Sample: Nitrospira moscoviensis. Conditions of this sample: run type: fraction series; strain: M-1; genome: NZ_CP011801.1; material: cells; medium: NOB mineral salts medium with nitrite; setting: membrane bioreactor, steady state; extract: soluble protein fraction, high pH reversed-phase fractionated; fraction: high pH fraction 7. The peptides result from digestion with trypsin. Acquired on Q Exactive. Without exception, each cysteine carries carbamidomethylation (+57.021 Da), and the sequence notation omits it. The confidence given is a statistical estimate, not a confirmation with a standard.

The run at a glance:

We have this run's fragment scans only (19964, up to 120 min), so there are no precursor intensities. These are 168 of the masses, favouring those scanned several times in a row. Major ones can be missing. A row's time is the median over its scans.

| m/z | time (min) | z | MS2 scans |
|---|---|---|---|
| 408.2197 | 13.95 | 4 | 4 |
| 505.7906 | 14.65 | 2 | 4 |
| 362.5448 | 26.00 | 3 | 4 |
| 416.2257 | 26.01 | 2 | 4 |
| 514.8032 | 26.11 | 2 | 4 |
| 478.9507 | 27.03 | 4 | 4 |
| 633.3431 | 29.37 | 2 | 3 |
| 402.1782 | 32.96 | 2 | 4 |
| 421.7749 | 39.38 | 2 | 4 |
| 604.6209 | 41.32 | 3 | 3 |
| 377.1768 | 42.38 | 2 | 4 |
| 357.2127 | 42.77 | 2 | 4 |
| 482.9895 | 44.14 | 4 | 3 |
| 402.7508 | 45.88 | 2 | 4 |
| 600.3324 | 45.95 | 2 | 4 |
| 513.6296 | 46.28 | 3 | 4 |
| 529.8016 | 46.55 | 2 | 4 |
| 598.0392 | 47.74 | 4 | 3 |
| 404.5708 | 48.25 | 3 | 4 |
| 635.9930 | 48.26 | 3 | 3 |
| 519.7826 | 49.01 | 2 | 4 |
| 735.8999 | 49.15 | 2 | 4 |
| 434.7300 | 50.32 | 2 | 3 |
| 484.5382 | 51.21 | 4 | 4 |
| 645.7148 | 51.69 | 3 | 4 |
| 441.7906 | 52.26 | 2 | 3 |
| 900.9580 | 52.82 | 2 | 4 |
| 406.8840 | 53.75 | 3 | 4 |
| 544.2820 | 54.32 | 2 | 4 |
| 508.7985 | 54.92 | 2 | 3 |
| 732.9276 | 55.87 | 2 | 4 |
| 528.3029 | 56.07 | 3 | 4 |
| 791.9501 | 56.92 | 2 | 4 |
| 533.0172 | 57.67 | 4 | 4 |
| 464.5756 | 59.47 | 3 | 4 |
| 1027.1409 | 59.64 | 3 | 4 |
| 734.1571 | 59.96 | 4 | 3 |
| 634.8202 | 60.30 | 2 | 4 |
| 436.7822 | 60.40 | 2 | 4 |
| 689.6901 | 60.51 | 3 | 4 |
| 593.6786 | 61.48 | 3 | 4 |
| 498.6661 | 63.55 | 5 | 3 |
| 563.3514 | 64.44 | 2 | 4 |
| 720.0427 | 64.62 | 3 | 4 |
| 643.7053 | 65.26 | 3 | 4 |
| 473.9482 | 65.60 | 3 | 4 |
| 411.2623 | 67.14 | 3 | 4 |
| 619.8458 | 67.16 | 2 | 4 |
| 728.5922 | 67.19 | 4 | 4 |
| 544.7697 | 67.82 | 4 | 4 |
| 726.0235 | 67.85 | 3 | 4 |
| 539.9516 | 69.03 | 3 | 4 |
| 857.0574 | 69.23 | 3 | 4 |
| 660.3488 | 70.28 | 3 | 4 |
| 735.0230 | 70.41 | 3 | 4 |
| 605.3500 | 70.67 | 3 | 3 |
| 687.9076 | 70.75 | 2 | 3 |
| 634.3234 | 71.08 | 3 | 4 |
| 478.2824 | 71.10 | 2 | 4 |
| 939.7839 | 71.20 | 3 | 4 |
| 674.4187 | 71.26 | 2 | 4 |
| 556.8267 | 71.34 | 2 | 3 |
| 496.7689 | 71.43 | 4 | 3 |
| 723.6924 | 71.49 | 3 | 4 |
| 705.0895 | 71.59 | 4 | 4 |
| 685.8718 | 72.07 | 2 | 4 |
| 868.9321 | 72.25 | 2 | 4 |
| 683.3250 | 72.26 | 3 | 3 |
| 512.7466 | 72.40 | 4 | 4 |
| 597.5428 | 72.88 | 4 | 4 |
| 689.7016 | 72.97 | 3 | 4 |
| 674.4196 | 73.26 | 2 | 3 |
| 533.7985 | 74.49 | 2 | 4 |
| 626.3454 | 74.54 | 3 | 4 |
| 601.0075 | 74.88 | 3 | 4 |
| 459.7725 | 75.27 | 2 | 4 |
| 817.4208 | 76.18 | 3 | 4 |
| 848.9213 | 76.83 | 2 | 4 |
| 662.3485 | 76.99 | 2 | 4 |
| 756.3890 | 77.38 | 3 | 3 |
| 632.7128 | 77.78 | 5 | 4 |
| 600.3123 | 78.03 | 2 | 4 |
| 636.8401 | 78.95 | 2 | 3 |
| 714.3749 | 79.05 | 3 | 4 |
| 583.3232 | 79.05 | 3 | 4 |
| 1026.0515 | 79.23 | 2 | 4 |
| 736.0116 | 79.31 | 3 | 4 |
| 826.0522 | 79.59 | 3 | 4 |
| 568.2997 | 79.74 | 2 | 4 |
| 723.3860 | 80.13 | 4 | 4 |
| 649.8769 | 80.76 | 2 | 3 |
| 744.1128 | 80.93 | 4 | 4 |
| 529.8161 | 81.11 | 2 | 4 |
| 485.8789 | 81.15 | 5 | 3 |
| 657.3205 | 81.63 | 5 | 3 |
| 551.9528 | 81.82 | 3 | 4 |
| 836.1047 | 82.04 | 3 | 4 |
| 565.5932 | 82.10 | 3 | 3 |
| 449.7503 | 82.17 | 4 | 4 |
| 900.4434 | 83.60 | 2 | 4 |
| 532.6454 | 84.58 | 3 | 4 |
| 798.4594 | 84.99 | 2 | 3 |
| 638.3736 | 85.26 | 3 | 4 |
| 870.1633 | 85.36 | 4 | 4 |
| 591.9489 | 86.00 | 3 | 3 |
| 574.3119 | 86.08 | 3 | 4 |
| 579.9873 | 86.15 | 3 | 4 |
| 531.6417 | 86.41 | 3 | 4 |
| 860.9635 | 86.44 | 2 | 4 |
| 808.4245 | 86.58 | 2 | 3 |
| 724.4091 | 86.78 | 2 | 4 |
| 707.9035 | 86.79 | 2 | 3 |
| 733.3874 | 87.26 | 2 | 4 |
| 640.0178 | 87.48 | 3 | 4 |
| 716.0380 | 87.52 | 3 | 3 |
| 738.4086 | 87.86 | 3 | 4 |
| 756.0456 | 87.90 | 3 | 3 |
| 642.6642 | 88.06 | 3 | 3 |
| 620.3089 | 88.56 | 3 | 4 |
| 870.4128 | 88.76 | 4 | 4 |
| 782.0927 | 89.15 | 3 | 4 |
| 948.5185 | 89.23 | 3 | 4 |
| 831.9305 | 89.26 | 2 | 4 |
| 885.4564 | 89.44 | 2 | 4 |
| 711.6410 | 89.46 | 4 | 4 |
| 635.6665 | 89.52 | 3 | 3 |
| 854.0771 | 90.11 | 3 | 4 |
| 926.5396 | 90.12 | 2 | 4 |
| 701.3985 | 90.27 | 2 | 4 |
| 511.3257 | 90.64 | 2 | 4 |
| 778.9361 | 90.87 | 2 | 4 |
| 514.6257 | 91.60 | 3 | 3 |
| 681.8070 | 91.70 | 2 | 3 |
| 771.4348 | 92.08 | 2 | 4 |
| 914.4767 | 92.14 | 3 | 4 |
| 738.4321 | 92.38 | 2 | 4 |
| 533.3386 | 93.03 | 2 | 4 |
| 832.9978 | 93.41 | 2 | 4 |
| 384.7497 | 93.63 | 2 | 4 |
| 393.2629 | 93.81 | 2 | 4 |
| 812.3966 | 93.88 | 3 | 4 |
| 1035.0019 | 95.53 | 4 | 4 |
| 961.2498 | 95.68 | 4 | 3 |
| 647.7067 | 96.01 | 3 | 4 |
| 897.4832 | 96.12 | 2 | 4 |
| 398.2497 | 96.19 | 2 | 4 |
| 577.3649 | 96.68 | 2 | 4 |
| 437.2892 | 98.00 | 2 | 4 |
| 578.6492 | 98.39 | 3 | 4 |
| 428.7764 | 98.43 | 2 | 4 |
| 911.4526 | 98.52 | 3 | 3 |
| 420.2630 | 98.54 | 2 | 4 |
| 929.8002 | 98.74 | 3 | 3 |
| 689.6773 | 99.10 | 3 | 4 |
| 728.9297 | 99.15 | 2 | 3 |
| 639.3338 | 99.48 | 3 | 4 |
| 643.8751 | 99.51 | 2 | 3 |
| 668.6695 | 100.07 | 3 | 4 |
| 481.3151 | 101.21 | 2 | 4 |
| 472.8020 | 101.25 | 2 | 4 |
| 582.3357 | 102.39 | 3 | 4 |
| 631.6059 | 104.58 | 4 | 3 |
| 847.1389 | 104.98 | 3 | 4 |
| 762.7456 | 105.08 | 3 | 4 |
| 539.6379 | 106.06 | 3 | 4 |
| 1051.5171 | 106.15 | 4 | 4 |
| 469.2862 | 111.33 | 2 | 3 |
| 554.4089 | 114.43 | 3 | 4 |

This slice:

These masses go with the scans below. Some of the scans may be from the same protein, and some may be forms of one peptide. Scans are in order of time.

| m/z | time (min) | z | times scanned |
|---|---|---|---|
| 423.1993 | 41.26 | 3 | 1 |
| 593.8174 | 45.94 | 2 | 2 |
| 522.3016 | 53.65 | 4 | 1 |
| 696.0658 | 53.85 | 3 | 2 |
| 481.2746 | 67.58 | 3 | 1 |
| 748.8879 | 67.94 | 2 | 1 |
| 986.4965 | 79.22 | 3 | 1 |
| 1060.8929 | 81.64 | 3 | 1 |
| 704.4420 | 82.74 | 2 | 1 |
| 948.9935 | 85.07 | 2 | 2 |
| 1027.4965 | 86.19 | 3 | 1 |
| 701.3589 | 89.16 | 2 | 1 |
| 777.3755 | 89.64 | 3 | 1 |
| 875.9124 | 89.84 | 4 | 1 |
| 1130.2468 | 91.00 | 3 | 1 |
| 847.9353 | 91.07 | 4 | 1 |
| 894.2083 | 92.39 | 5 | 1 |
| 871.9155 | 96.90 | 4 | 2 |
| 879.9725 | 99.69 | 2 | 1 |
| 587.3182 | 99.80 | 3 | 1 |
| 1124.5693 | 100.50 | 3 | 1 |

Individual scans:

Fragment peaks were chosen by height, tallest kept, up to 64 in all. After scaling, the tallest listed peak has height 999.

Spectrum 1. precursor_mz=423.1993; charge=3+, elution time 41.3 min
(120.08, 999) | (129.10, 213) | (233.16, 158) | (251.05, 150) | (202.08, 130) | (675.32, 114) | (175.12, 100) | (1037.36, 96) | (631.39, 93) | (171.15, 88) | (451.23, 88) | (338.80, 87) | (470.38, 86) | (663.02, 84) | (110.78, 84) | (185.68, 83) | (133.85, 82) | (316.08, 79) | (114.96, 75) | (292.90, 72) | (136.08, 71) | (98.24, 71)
Peak assignments:
  175.12 y_1 +R
  451.23 y_3 +EF
  675.32 y_5 +SH
  233.16 a_2
  202.08 int. SN
  120.08 immonium F
ID: FLSNMSHEFR
Estimated confidence: 90%

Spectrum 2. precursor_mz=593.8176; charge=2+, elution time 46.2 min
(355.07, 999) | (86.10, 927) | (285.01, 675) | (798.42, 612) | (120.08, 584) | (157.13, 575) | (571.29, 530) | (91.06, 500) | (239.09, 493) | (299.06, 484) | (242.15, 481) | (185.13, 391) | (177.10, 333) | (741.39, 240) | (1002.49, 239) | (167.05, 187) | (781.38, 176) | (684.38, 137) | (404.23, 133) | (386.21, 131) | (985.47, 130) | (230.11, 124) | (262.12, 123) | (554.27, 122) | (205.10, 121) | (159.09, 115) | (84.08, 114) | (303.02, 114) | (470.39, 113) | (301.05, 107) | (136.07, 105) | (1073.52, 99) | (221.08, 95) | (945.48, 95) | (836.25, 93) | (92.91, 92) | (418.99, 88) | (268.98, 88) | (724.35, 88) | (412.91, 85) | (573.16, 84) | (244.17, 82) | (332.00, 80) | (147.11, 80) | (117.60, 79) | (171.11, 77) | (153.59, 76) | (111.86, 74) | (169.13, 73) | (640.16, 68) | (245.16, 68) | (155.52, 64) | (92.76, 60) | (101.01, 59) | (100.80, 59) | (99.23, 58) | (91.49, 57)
Peak assignments: no ion series assigned
ID: no peptide assigned

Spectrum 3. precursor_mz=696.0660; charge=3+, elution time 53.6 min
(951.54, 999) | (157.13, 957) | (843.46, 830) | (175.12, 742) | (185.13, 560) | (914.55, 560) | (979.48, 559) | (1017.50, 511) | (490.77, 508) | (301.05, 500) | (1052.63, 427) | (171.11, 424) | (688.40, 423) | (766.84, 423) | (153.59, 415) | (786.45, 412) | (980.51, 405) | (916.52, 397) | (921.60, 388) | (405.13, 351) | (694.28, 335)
Peak assignments:
  175.12 y_1 +R
  786.45 y_7
  843.46 y_8 +G
  980.51 y_9 +H
  490.77 y_9^2+
  951.54 y_18^2+
  185.13 b_2 +AL
  921.60 b_9
  157.13 a_2
ID: ALASVRPLLQGHGGNVELVR
Estimated confidence: 90%

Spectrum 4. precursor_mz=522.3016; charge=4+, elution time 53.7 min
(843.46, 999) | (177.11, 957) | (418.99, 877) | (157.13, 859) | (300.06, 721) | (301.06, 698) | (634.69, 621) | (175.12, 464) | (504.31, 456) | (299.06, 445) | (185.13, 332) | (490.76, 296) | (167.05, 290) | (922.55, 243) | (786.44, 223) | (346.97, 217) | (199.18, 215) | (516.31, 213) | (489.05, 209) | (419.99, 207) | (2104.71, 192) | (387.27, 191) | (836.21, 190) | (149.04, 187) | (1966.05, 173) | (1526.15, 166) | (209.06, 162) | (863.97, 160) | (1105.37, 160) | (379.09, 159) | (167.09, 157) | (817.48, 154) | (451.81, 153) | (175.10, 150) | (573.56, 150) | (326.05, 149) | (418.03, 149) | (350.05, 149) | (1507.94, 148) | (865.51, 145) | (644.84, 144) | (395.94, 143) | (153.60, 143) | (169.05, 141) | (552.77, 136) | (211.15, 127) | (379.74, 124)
Same neutral mass as scan 3, in a different charge state and at about the same time. Recurring here: scan 3's b_2, y_1, y_7, y_8 and y_9^2+.
Peak assignments:
  175.12 y_1 +R
  387.27 y_3 +LV
  516.31 y_4 +E
  786.44 y_7 +GNV
  843.46 y_8 +G
  490.76 y_9^2+ +H
  634.69 y_18^3+
  185.13 b_2 +AL
  157.13 a_2
ID: ALASVRPLLQGHGGNVELVR
Estimated confidence: 90%

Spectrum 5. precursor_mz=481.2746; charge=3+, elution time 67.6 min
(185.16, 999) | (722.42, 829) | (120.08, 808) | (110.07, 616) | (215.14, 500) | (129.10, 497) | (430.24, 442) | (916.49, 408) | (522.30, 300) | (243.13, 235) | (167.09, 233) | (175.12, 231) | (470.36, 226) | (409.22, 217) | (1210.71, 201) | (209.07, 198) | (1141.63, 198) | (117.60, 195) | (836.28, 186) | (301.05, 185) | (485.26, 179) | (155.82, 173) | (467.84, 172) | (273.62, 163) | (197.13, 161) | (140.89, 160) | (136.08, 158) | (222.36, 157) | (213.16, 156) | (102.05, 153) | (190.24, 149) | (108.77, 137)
Peak assignments:
  175.12 y_1 +R
  409.22 y_3 +FS
  522.30 y_4 +L
  722.42 y_6 +SL
  430.24 y_7^2+ +H
  916.49 y_8 +G
  213.16 b_2 +VL
  485.26 y_9-H2O^2+
  185.16 a_2
  215.14 int. LE-CO
  243.13 int. LE
  102.05 immonium E
  110.07 immonium H
  120.08 immonium F
ID: VLELAGHSLLFSR
Estimated confidence: 99%

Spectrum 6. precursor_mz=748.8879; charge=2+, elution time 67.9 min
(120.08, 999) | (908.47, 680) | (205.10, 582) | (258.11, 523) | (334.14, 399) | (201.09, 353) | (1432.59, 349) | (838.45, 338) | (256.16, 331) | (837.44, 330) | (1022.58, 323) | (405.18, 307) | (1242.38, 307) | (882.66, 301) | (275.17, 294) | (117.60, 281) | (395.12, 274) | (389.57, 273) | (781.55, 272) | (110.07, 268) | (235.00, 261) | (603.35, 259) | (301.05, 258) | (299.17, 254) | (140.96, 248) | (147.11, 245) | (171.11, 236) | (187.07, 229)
Peak assignments:
  147.11 y_1 +K
  275.17 y_2 +Q
  603.35 y_6
  837.44 y_8 +FS
  908.47 y_9 +A
  205.10 b_2 +FG
  334.14 b_3 +E
  405.18 b_4 +A
  187.07 int. GE
  201.09 int. EA
  256.16 int. AAL
  258.11 int. GEA
  120.08 immonium F
  838.45 y_8 isotope
ID: FGEAALAFSAGSIQK
Estimated confidence: 99%

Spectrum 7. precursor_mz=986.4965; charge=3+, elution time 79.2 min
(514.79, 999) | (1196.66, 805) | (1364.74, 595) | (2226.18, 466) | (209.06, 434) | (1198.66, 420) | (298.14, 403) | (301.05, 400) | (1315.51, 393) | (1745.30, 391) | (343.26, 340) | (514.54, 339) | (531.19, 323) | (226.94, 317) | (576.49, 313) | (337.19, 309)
Peak assignments:
  514.79 y_10^2+
  1196.66 y_12 +PA
  1364.74 y_14 +PA
  298.14 int. PAE
  337.19 int. PAPA
ID: FQFTGASSPLMQPAEPAPAPQSSQAVLAK picked at isotope +1
Estimated confidence: 55%
Other candidates: anything else, 45%

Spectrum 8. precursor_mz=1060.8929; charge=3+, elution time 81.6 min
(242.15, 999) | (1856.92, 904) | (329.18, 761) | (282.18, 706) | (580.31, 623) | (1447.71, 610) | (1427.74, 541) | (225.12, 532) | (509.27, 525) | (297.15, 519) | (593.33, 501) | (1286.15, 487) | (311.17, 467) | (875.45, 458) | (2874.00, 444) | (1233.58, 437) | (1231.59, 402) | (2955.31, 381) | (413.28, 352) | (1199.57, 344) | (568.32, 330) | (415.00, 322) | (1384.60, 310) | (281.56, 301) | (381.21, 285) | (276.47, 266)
Peak assignments:
  509.27 y_4
  580.31 y_5 +A
  875.45 y_8 +GTH
  1233.58 y_11 +TEQ
  1447.71 y_13 +TL
  1856.92 y_17
  1286.15 y_24^2+
  242.15 b_2 +QL
  329.18 b_3 +S
  225.12 b_2-NH3
  311.17 b_3-H2O
  593.33 b_6-NH3
  282.18 int. PLA
  297.15 int. PQA
ID: QLSPLALMEGGVKPQAITLTEQGTHAYQAK
Estimated confidence: 90%

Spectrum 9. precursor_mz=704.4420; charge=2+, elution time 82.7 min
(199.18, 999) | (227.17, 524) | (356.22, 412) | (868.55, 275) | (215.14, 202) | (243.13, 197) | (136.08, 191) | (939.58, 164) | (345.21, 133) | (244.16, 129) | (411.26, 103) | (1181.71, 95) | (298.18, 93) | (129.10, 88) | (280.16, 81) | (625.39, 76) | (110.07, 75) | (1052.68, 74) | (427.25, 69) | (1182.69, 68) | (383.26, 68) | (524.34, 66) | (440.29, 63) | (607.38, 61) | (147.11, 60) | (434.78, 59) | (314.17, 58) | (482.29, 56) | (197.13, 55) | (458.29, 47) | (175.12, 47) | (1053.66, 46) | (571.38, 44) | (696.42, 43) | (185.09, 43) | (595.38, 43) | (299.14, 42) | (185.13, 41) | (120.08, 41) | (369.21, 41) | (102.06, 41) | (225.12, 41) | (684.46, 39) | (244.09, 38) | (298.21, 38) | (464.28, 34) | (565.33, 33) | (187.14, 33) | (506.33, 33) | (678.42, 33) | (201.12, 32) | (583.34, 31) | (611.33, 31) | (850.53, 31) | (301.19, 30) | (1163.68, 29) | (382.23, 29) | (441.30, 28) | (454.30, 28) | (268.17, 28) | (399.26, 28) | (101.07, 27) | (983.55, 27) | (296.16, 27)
Peak assignments:
  147.11 y_1 +K
  244.16 y_2 +P
  345.21 y_3 +T
  458.29 y_4 +L
  571.38 y_5 +I
  684.46 y_6 +L
  868.55 y_8 +PS
  434.78 y_8^2+
  939.58 y_9 +A
  1181.71 y_11 +EI
  227.17 b_2 +LI
  356.22 b_3 +E
  129.10 y_1-H2O
  440.29 y_4-H2O
  850.53 y_8-H2O
  199.18 a_2
  185.09 int. PS
  185.13 int. IA
  187.14 int. LT-CO
  197.13 int. LT-H2O
  201.12 int. SL
  215.14 int. LT
  225.12 int. IE-H2O
  243.13 int. IE
  280.16 int. PSL-H2O
  296.16 int. EIA-H2O
  298.18 int. PSL
  314.17 int. EIA
  369.21 int. IAPS
  411.26 int. PSLI
  524.34 int. PSLIL
  625.39 int. PSLILT
  102.06 immonium E
ID: LIEIAPSLILTPK
Estimated confidence: 99%

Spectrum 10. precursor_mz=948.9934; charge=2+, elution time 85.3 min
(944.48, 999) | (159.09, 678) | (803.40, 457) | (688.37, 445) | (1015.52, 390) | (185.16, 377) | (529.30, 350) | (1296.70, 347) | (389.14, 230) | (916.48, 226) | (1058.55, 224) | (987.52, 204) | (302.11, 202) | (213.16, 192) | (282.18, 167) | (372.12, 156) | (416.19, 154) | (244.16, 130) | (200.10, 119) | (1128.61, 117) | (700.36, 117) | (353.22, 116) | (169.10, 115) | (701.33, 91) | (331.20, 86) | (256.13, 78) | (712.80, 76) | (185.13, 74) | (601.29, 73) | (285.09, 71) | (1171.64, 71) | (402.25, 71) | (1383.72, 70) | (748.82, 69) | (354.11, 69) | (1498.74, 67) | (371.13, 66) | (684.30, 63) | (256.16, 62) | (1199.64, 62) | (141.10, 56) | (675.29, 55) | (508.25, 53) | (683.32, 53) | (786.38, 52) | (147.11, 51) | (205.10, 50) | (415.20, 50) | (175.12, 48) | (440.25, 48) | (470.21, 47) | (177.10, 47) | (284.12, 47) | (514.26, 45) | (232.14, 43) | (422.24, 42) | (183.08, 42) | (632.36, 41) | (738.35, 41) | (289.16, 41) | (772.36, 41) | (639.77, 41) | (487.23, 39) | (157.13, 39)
Peak assignments:
  147.11 y_1 +K
  244.16 y_2 +P
  331.20 y_3 +S
  529.30 y_5 +PT
  700.36 y_7 +GN
  944.48 y_9 +PF
  1015.52 y_10 +A
  1128.61 y_11 +L
  1199.64 y_12 +A
  1296.70 y_13 +P
  1383.72 y_14 +S
  1498.74 y_15 +D
  213.16 b_2 +VI
  514.26 b_4 +WD
  601.29 b_5 +S
  185.16 a_2
  141.10 int. PA-CO
  157.13 int. AL-CO
  169.10 int. PA
  177.10 int. FG-CO
  185.13 int. AL
  205.10 int. FG
  256.13 int. SPA
  256.16 int. ALA
  282.18 int. PAL
  302.11 int. WD
  353.22 int. PALA
  371.13 int. WDS-H2O
  389.14 int. WDS
  415.20 int. IWD
  416.19 int. PFGN
  159.09 immonium W
ID: VIWDSPALAPFGNPTSPK
Estimated confidence: 99%

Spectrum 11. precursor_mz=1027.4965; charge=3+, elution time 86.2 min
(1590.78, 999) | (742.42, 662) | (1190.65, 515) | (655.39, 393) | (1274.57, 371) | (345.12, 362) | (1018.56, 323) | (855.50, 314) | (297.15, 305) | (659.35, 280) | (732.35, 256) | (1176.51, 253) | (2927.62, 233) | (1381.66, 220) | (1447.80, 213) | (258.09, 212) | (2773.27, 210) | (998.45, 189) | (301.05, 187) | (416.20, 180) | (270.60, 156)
Peak assignments:
  655.39 y_7
  742.42 y_8 +S
  855.50 y_9 +L
  1018.56 y_10 +Y
  1190.65 y_12 +TA
  1447.80 y_15 +GTV
  1274.57 b_11
  258.09 int. PC
  732.35 int. PKNNFM
ID: INAEDPKNNFMPCTGTVTAYLSPGGIGVR picked at isotope +1
Estimated confidence: 75%
Other candidates: IN[Deamidated]AEDPKNNFMPCTGTVTAYLSPGGIGVR, 5%; anything else, 20%

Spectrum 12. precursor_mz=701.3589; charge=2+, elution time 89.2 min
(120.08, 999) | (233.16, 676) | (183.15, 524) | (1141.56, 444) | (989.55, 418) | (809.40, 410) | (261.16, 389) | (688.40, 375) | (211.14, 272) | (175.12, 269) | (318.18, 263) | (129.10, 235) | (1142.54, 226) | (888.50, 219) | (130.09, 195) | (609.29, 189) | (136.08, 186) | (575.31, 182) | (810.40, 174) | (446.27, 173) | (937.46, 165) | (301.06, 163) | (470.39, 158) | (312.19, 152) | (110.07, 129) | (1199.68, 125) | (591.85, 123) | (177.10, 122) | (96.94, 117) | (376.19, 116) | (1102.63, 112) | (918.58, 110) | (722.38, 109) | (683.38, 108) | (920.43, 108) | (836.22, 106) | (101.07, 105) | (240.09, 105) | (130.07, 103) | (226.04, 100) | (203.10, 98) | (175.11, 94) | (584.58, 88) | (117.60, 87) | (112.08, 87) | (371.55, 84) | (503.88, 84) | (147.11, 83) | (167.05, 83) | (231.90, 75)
Peak assignments:
  175.12 y_1 +R
  609.29 y_5
  722.38 y_6 +I
  809.40 y_7 +S
  937.46 y_8 +Q
  1141.56 y_10 +GF
  261.16 b_2 +LF
  318.18 b_3 +G
  376.19 y_3-NH3
  920.43 y_8-NH3
  233.16 a_2
  101.07 immonium Q
  120.08 immonium F
ID: LFGFQSISEFAR
Estimated confidence: 99%
Apparently also in the isolation window: TTPLTSILEGITR, 2+, precursor 701.40. Ions: b_2 203.10, y_4 446.27, y_5 575.31, y_6 688.40, y_9 989.55

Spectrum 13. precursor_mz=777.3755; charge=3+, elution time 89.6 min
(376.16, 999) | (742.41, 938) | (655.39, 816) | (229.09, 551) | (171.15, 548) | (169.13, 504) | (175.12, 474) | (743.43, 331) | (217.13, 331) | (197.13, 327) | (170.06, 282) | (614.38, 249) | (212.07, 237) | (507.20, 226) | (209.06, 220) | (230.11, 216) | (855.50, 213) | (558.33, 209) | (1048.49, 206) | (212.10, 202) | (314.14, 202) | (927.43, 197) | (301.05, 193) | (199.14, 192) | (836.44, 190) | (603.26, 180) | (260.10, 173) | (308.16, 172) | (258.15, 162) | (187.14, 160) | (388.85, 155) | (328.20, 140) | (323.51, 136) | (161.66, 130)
Peak assignments:
  175.12 y_1 +R
  558.33 y_6
  655.39 y_7 +P
  328.20 y_7^2+
  742.41 y_8 +S
  855.50 y_9 +L
  229.09 b_2 +NN
  376.16 b_3 +F
  212.07 b_2-NH3
  212.10 int. PGG
ID: NNFM[Oxidation]PCTGTVTAYLSPGGIGVR picked at isotope +2
Estimated confidence: 75%
Other candidates: NNFMP[Oxidation]CTGTVTAYLSPGGIGVR picked at isotope +2, 10%

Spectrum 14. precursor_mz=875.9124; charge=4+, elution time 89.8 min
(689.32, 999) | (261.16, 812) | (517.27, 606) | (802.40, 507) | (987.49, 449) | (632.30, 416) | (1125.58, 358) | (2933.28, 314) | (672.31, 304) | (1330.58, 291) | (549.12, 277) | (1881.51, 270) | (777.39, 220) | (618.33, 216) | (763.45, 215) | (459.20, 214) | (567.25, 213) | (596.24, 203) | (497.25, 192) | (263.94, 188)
Peak assignments:
  517.27 y_5
  632.30 y_6 +D
  689.32 y_7 +G
  802.40 y_8 +L
  567.25 b_5
ID: GYFAQAM[Oxidation]AAAPQSGQAHYN[Deamidated]YALALNALGDAEAAR picked at isotope +1
Estimated confidence: 30%
Other candidates: GYFAQAM[Oxidation]AAAPQSGQAHYNYALALNALGDAEAAR picked at isotope +2, 15%; GYFAQAM[Oxidation]AAAPQ[Deamidated]SGQAHYNYALALNALGDAEAAR picked at isotope +1, 5%; GYFAQAM[Oxidation]AAAPQSGQ[Deamidated]AHYNYALALNALGDAEAAR picked at isotope +1, 5%; anything else, 45%

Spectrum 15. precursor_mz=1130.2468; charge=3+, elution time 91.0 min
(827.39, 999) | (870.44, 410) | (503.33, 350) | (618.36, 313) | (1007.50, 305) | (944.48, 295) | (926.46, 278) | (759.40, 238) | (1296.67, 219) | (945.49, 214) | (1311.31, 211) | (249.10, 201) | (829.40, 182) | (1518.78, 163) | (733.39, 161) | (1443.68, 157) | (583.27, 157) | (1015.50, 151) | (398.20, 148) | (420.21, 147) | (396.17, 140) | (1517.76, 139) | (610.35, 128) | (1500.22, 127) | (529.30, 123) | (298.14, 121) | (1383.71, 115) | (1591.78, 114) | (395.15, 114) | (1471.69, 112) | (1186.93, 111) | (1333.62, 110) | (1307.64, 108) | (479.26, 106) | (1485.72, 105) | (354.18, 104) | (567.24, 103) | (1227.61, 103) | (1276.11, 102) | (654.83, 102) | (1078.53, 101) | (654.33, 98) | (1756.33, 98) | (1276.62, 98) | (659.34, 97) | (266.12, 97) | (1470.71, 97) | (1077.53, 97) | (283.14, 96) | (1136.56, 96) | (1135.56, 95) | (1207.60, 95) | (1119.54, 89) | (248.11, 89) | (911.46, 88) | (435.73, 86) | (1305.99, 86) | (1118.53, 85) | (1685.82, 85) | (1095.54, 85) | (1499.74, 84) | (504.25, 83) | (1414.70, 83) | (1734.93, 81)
Against scan 10, the neutral mass is about 1491.75 Da heavier. Recurring here: scan 10's y_5, y_9, y_10 and y_14.
Peak assignments:
  529.30 y_5
  944.48 y_9
  1015.50 y_10 +A
  1383.71 y_14
  1296.67 y_25^2+
  266.12 b_2 +QH
  1095.54 b_10
  829.40 y_8-H2O
  926.46 y_9-H2O
  248.11 b_2-H2O
  249.10 b_2-NH3
  396.17 b_3-NH3
  1007.50 b_9-NH3
  504.25 b_9-NH3^2+
  1077.53 b_10-H2O
  1078.53 b_10-NH3
  1470.71 b_28-NH3^2+
  398.20 int. PGDK
  610.35 int. PGDKVI
ID: QHFLEAANLAPGDKVIWDSPALAPFGNPTSPK
Estimated confidence: 60%
Other candidates: anything else, 40%

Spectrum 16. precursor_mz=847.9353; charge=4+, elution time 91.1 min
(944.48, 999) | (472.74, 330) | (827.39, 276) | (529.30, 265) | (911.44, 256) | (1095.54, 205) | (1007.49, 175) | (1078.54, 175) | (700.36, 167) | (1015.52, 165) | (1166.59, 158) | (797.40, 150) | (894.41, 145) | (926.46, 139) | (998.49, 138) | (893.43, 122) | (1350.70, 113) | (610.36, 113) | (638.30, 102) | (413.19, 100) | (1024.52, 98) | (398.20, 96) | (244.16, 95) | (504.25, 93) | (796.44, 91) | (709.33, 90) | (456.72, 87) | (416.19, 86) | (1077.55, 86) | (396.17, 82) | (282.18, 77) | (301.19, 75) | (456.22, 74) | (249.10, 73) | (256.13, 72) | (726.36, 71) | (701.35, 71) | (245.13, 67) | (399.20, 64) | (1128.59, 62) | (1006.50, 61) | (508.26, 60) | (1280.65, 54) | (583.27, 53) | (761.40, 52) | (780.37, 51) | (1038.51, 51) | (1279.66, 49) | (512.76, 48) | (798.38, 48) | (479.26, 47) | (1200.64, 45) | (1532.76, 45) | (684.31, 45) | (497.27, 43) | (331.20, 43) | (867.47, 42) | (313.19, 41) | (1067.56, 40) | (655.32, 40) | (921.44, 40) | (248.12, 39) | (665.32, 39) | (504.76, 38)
Against scan 10, this peptide measures about 1491.74 Da heavier. The peaks in common include that scan's y_2, y_3, y_5, y_7, y_9, y_10 and y_11.
Peak assignments:
  244.16 y_2 +PK
  331.20 y_3 +S
  529.30 y_5 +PT
  700.36 y_7 +GN
  944.48 y_9 +PF
  472.74 y_9^2+
  1015.52 y_10 +A
  508.26 y_10^2+
  1128.59 y_11 +L
  413.19 b_3 +QHF
  655.32 b_5 +LE
  726.36 b_6 +A
  797.40 b_7 +A
  399.20 b_7^2+
  911.44 b_8 +N
  456.22 b_8^2+
  1024.52 b_9 +L
  512.76 b_9^2+
  1095.54 b_10 +A
  313.19 y_3-H2O
  926.46 y_9-H2O
  998.49 y_10-NH3
  1279.66 y_13-NH3
  248.12 b_2-H2O
  249.10 b_2-NH3
  396.17 b_3-NH3
  638.30 b_5-NH3
  709.33 b_6-NH3
  780.37 b_7-NH3
  893.43 b_8-H2O
  894.41 b_8-NH3
  1006.50 b_9-H2O
  1007.49 b_9-NH3
  504.25 b_9-NH3^2+
  1077.55 b_10-H2O
  1078.54 b_10-NH3
  1038.51 b_19-NH3^2+
  1067.56 a_10
  245.13 int. PF
  256.13 int. SPA
  282.18 int. LAP
  398.20 int. PGDK
  416.19 int. PFGN
  497.27 int. PGDKV
  610.36 int. PGDKVI
ID: QHFLEAANLAPGDKVIWDSPALAPFGNPTSPK
Estimated confidence: 90%

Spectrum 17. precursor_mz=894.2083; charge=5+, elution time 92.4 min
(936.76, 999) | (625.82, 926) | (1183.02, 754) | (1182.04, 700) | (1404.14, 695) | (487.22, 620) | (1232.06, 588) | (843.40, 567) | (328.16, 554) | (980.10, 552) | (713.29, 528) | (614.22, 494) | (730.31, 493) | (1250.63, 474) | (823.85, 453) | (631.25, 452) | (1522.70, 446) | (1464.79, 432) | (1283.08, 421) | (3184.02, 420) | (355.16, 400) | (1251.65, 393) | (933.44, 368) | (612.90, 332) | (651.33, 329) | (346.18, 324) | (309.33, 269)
Peak assignments:
  933.44 y_7
  1522.70 y_12
  1182.04 y_19^2+
  1404.14 y_23^2+
  980.10 y_24^3+ +M
  631.25 b_6
  730.31 b_7 +V
  843.40 b_8 +L
  614.22 b_6-NH3
  713.29 b_7-NH3
  487.22 int. PSSTN
ID: VCGEANVLPSSTNPTMPFTVNTMDEHLDMLMVCHHLNPR picked at isotope +2
Estimated confidence: 45%
Other candidates: VCGEANVLPSSTN[Deamidated]PTMPFTVNTMDEHLDMLMVCHHLNPR picked at isotope +1, 15%; anything else, 40%

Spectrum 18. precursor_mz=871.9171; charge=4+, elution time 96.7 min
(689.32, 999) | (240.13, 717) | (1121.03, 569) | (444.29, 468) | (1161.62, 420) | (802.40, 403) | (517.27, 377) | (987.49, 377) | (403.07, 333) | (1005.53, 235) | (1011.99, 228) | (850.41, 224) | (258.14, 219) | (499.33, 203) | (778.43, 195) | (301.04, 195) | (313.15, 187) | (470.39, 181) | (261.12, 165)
Peak assignments:
  517.27 y_5
  689.32 y_7 +GD
  802.40 y_8 +L
  987.49 y_10 +NA
  240.13 int. AAP
  313.15 int. PQS
ID: GYFAQAMAAAPQSGQAHYNYALALNALGDAEAAR picked at isotope +2
Estimated confidence: 55%
Other candidates: anything else, 45%

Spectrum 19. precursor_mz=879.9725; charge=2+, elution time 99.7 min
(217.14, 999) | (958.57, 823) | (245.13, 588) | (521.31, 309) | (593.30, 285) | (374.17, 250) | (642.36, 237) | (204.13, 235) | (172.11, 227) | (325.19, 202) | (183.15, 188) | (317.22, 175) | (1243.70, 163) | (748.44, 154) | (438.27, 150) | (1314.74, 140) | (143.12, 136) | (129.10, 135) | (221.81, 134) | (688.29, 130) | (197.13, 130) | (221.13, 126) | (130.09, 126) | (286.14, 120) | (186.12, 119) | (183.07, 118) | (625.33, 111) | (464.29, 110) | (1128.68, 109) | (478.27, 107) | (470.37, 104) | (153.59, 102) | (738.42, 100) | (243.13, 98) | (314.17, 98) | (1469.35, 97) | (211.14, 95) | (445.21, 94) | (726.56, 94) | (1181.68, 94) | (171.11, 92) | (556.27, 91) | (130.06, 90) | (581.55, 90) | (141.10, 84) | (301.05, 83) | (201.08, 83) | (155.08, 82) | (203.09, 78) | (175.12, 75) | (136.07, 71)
Peak assignments:
  204.13 y_2 +GK
  317.22 y_3 +L
  464.29 y_4 +F
  521.31 y_5 +G
  748.44 y_7 +NL
  958.57 y_9 +PI
  1128.68 y_11 +GL
  1243.70 y_12 +D
  1314.74 y_13 +A
  245.13 b_2 +ML
  374.17 b_3 +E
  445.21 b_4 +A
  688.29 b_7 +ADG
  129.10 y_1-H2O
  130.09 y_1-NH3
  186.12 y_2-H2O
  217.14 a_2
  143.12 int. GL-CO
  171.11 int. GL
  183.15 int. LP-CO
  211.14 int. LP
  243.13 int. LE
  286.14 int. DGL
  314.17 int. LEA
  325.19 int. PIN
  438.27 int. LPIN
  642.36 int. PINLGF
ID: MLEAADGLPINLGFLGK
Estimated confidence: 99%

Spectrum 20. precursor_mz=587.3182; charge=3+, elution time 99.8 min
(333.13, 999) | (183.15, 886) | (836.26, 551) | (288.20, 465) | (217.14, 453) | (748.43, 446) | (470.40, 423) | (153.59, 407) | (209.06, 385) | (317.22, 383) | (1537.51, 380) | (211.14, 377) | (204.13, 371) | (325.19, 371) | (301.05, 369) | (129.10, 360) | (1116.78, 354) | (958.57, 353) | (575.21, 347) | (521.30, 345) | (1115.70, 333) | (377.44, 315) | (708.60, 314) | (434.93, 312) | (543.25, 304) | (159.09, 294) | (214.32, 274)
Peak assignments:
  204.13 y_2 +GK
  317.22 y_3 +L
  521.30 y_5 +GF
  748.43 y_7 +NL
  958.57 y_9 +PI
  129.10 y_1-H2O
  217.14 a_2
  325.19 int. PIN
ID: MLEAADGLPINLGFLGK picked at isotope +1
Estimated confidence: 90%

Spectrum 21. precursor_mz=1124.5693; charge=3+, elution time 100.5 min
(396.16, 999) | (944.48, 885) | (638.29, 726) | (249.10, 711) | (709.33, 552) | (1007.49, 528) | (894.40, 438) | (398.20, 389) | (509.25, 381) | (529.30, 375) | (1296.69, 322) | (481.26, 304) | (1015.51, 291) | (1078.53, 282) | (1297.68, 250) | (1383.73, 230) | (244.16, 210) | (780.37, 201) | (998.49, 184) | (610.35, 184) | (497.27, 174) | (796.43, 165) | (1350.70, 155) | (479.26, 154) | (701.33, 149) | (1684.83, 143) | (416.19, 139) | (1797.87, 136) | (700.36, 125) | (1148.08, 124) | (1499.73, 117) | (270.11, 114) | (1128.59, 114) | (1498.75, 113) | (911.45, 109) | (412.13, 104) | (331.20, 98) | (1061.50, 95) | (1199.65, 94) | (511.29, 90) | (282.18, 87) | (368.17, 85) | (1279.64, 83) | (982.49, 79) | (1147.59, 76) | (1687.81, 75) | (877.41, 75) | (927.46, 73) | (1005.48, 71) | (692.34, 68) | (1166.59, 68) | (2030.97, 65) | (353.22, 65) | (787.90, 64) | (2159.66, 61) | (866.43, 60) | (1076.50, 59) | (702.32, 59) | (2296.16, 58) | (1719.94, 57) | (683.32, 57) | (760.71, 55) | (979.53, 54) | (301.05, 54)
Relative to scan 16, the neutral mass is about 17.03 Da lighter. Recurring here: scan 16's y_2, y_3, y_5, y_7, y_9, y_10 and y_11. Moved by the same mass: that scan's b_3 to 396.16, b_5 to 638.29, b_6 to 709.33, b_7 to 780.37, b_8 to 894.40.
Peak assignments:
  244.16 y_2 +PK
  331.20 y_3 +S
  529.30 y_5 +PT
  700.36 y_7 +GN
  944.48 y_9 +PF
  1015.51 y_10 +A
  1128.59 y_11 +L
  1199.65 y_12 +A
  1296.69 y_13 +P
  1383.73 y_14 +S
  1498.75 y_15 +D
  1684.83 y_16 +W
  1147.59 y_22^2+
  249.10 b_2 +[Gln->pyro-Glu]-QH
  396.16 b_3 +F
  509.25 b_4 +L
  638.29 b_5 +E
  709.33 b_6 +A
  780.37 b_7 +A
  894.40 b_8 +N
  1007.49 b_9 +L
  1078.53 b_10 +A
  787.90 b_15^2+
  511.29 y_5-H2O
  927.46 y_9-NH3
  998.49 y_10-NH3
  1061.50 b_10-NH3
  368.17 a_3
  481.26 a_4
  270.11 int. PGD
  282.18 int. LAP
  353.22 int. PALA
  398.20 int. PGDK
  416.19 int. PFGN
  497.27 int. PGDKV
  610.35 int. PGDKVI
  1148.08 y_22^2+ isotope
ID: [Gln->pyro-Glu]-QHFLEAANLAPGDKVIWDSPALAPFGNPTSPK
Estimated confidence: 99%

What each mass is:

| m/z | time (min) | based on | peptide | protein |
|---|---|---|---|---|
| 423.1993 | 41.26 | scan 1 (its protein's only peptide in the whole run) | FLSNMSHEFR | histidine kinase (A0A0K2GDR0) (rests on one peptide) |
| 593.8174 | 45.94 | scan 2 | unlabelled | - |
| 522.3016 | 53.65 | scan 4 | ALASVRPLLQGHGGNVELVR | Rieske domain-containing protein (A0A088N9K0) |
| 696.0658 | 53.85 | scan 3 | ALASVRPLLQGHGGNVELVR | Rieske domain-containing protein (A0A088N9K0) |
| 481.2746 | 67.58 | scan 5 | VLELAGHSLLFSR | Rieske domain-containing protein (A0A088N9K0) |
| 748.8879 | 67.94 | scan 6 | FGEAALAFSAGSIQK | OmpA-like domain-containing protein (A0A0K2G6X2) |
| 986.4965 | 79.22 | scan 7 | FQFTGASSPLMQPAEPAPAPQSSQAVLAK picked at isotope +1 (uncertain) | OmpA-like domain-containing protein (A0A0K2G6X2), if the peptide is right |
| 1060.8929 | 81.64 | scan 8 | QLSPLALMEGGVKPQAITLTEQGTHAYQAK | Uncharacterized protein (A0A0K2GAA6) |
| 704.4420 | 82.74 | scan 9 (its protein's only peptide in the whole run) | LIEIAPSLILTPK | pycA (rests on one peptide) |
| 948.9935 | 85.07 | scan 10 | VIWDSPALAPFGNPTSPK | Uncharacterized protein (A0A0K2GAA6) |
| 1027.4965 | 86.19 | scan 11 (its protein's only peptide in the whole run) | INAEDPKNNFMPCTGTVTAYLSPGGIGVR picked at isotope +1 (uncertain) | pycA, if the peptide is right (rests on one peptide) |
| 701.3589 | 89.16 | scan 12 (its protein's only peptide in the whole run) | LFGFQSISEFAR | Uncharacterized protein (A0A0K2GCJ5) (rests on one peptide) |
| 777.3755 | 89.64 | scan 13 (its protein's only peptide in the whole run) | NNFM[Oxidation]PCTGTVTAYLSPGGIGVR picked at isotope +2 (site uncertain) | pycA (rests on one peptide) |
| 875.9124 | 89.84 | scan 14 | GYFAQAM[Oxidation]AAAPQSGQAHYN[Deamidated]YALALNALGDAEAAR picked at isotope +1 (only a guess) | Uncharacterized protein (A0A0K2GAA6), if the peptide is right |
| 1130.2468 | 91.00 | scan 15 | QHFLEAANLAPGDKVIWDSPALAPFGNPTSPK (uncertain) | Uncharacterized protein (A0A0K2GAA6), if the peptide is right |
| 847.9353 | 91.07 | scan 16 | QHFLEAANLAPGDKVIWDSPALAPFGNPTSPK | Uncharacterized protein (A0A0K2GAA6) |
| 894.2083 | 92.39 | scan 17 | VCGEANVLPSSTNPTMPFTVNTMDEHLDMLMVCHHLNPR picked at isotope +2 (only a guess) | ureC, if the peptide is right |
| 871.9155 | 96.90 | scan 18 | GYFAQAMAAAPQSGQAHYNYALALNALGDAEAAR picked at isotope +2 (uncertain) | Uncharacterized protein (A0A0K2GAA6), if the peptide is right |
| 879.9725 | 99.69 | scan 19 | MLEAADGLPINLGFLGK | ureC |
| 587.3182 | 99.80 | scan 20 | MLEAADGLPINLGFLGK picked at isotope +1 | ureC |
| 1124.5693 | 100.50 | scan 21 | [Gln->pyro-Glu]-QHFLEAANLAPGDKVIWDSPALAPFGNPTSPK | Uncharacterized protein (A0A0K2GAA6) |

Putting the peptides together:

- Scans 3, 4 and 5: 2 peptides of Rieske domain-containing protein (NITMOv2_1647, A0A088N9K0). These scans cover residues 102-121 and 211-223 of its 294 residues.
- Scans 8, 10, 16 and 21: 3 peptides of Uncharacterized protein (NITMOv2_1456, A0A0K2GAA6). These scans cover residues 27-56 and 97-128 of its 147 residues. Scans 14, 15 and 18 may belong here too.
- Scans 9 and 13: 2 peptides of Pyruvate carboxylase, subunit A (pycA, A0A0K2GAB2). These scans cover residues 262-274 and 370-391 of its 497 residues. Scan 11 may belong here too.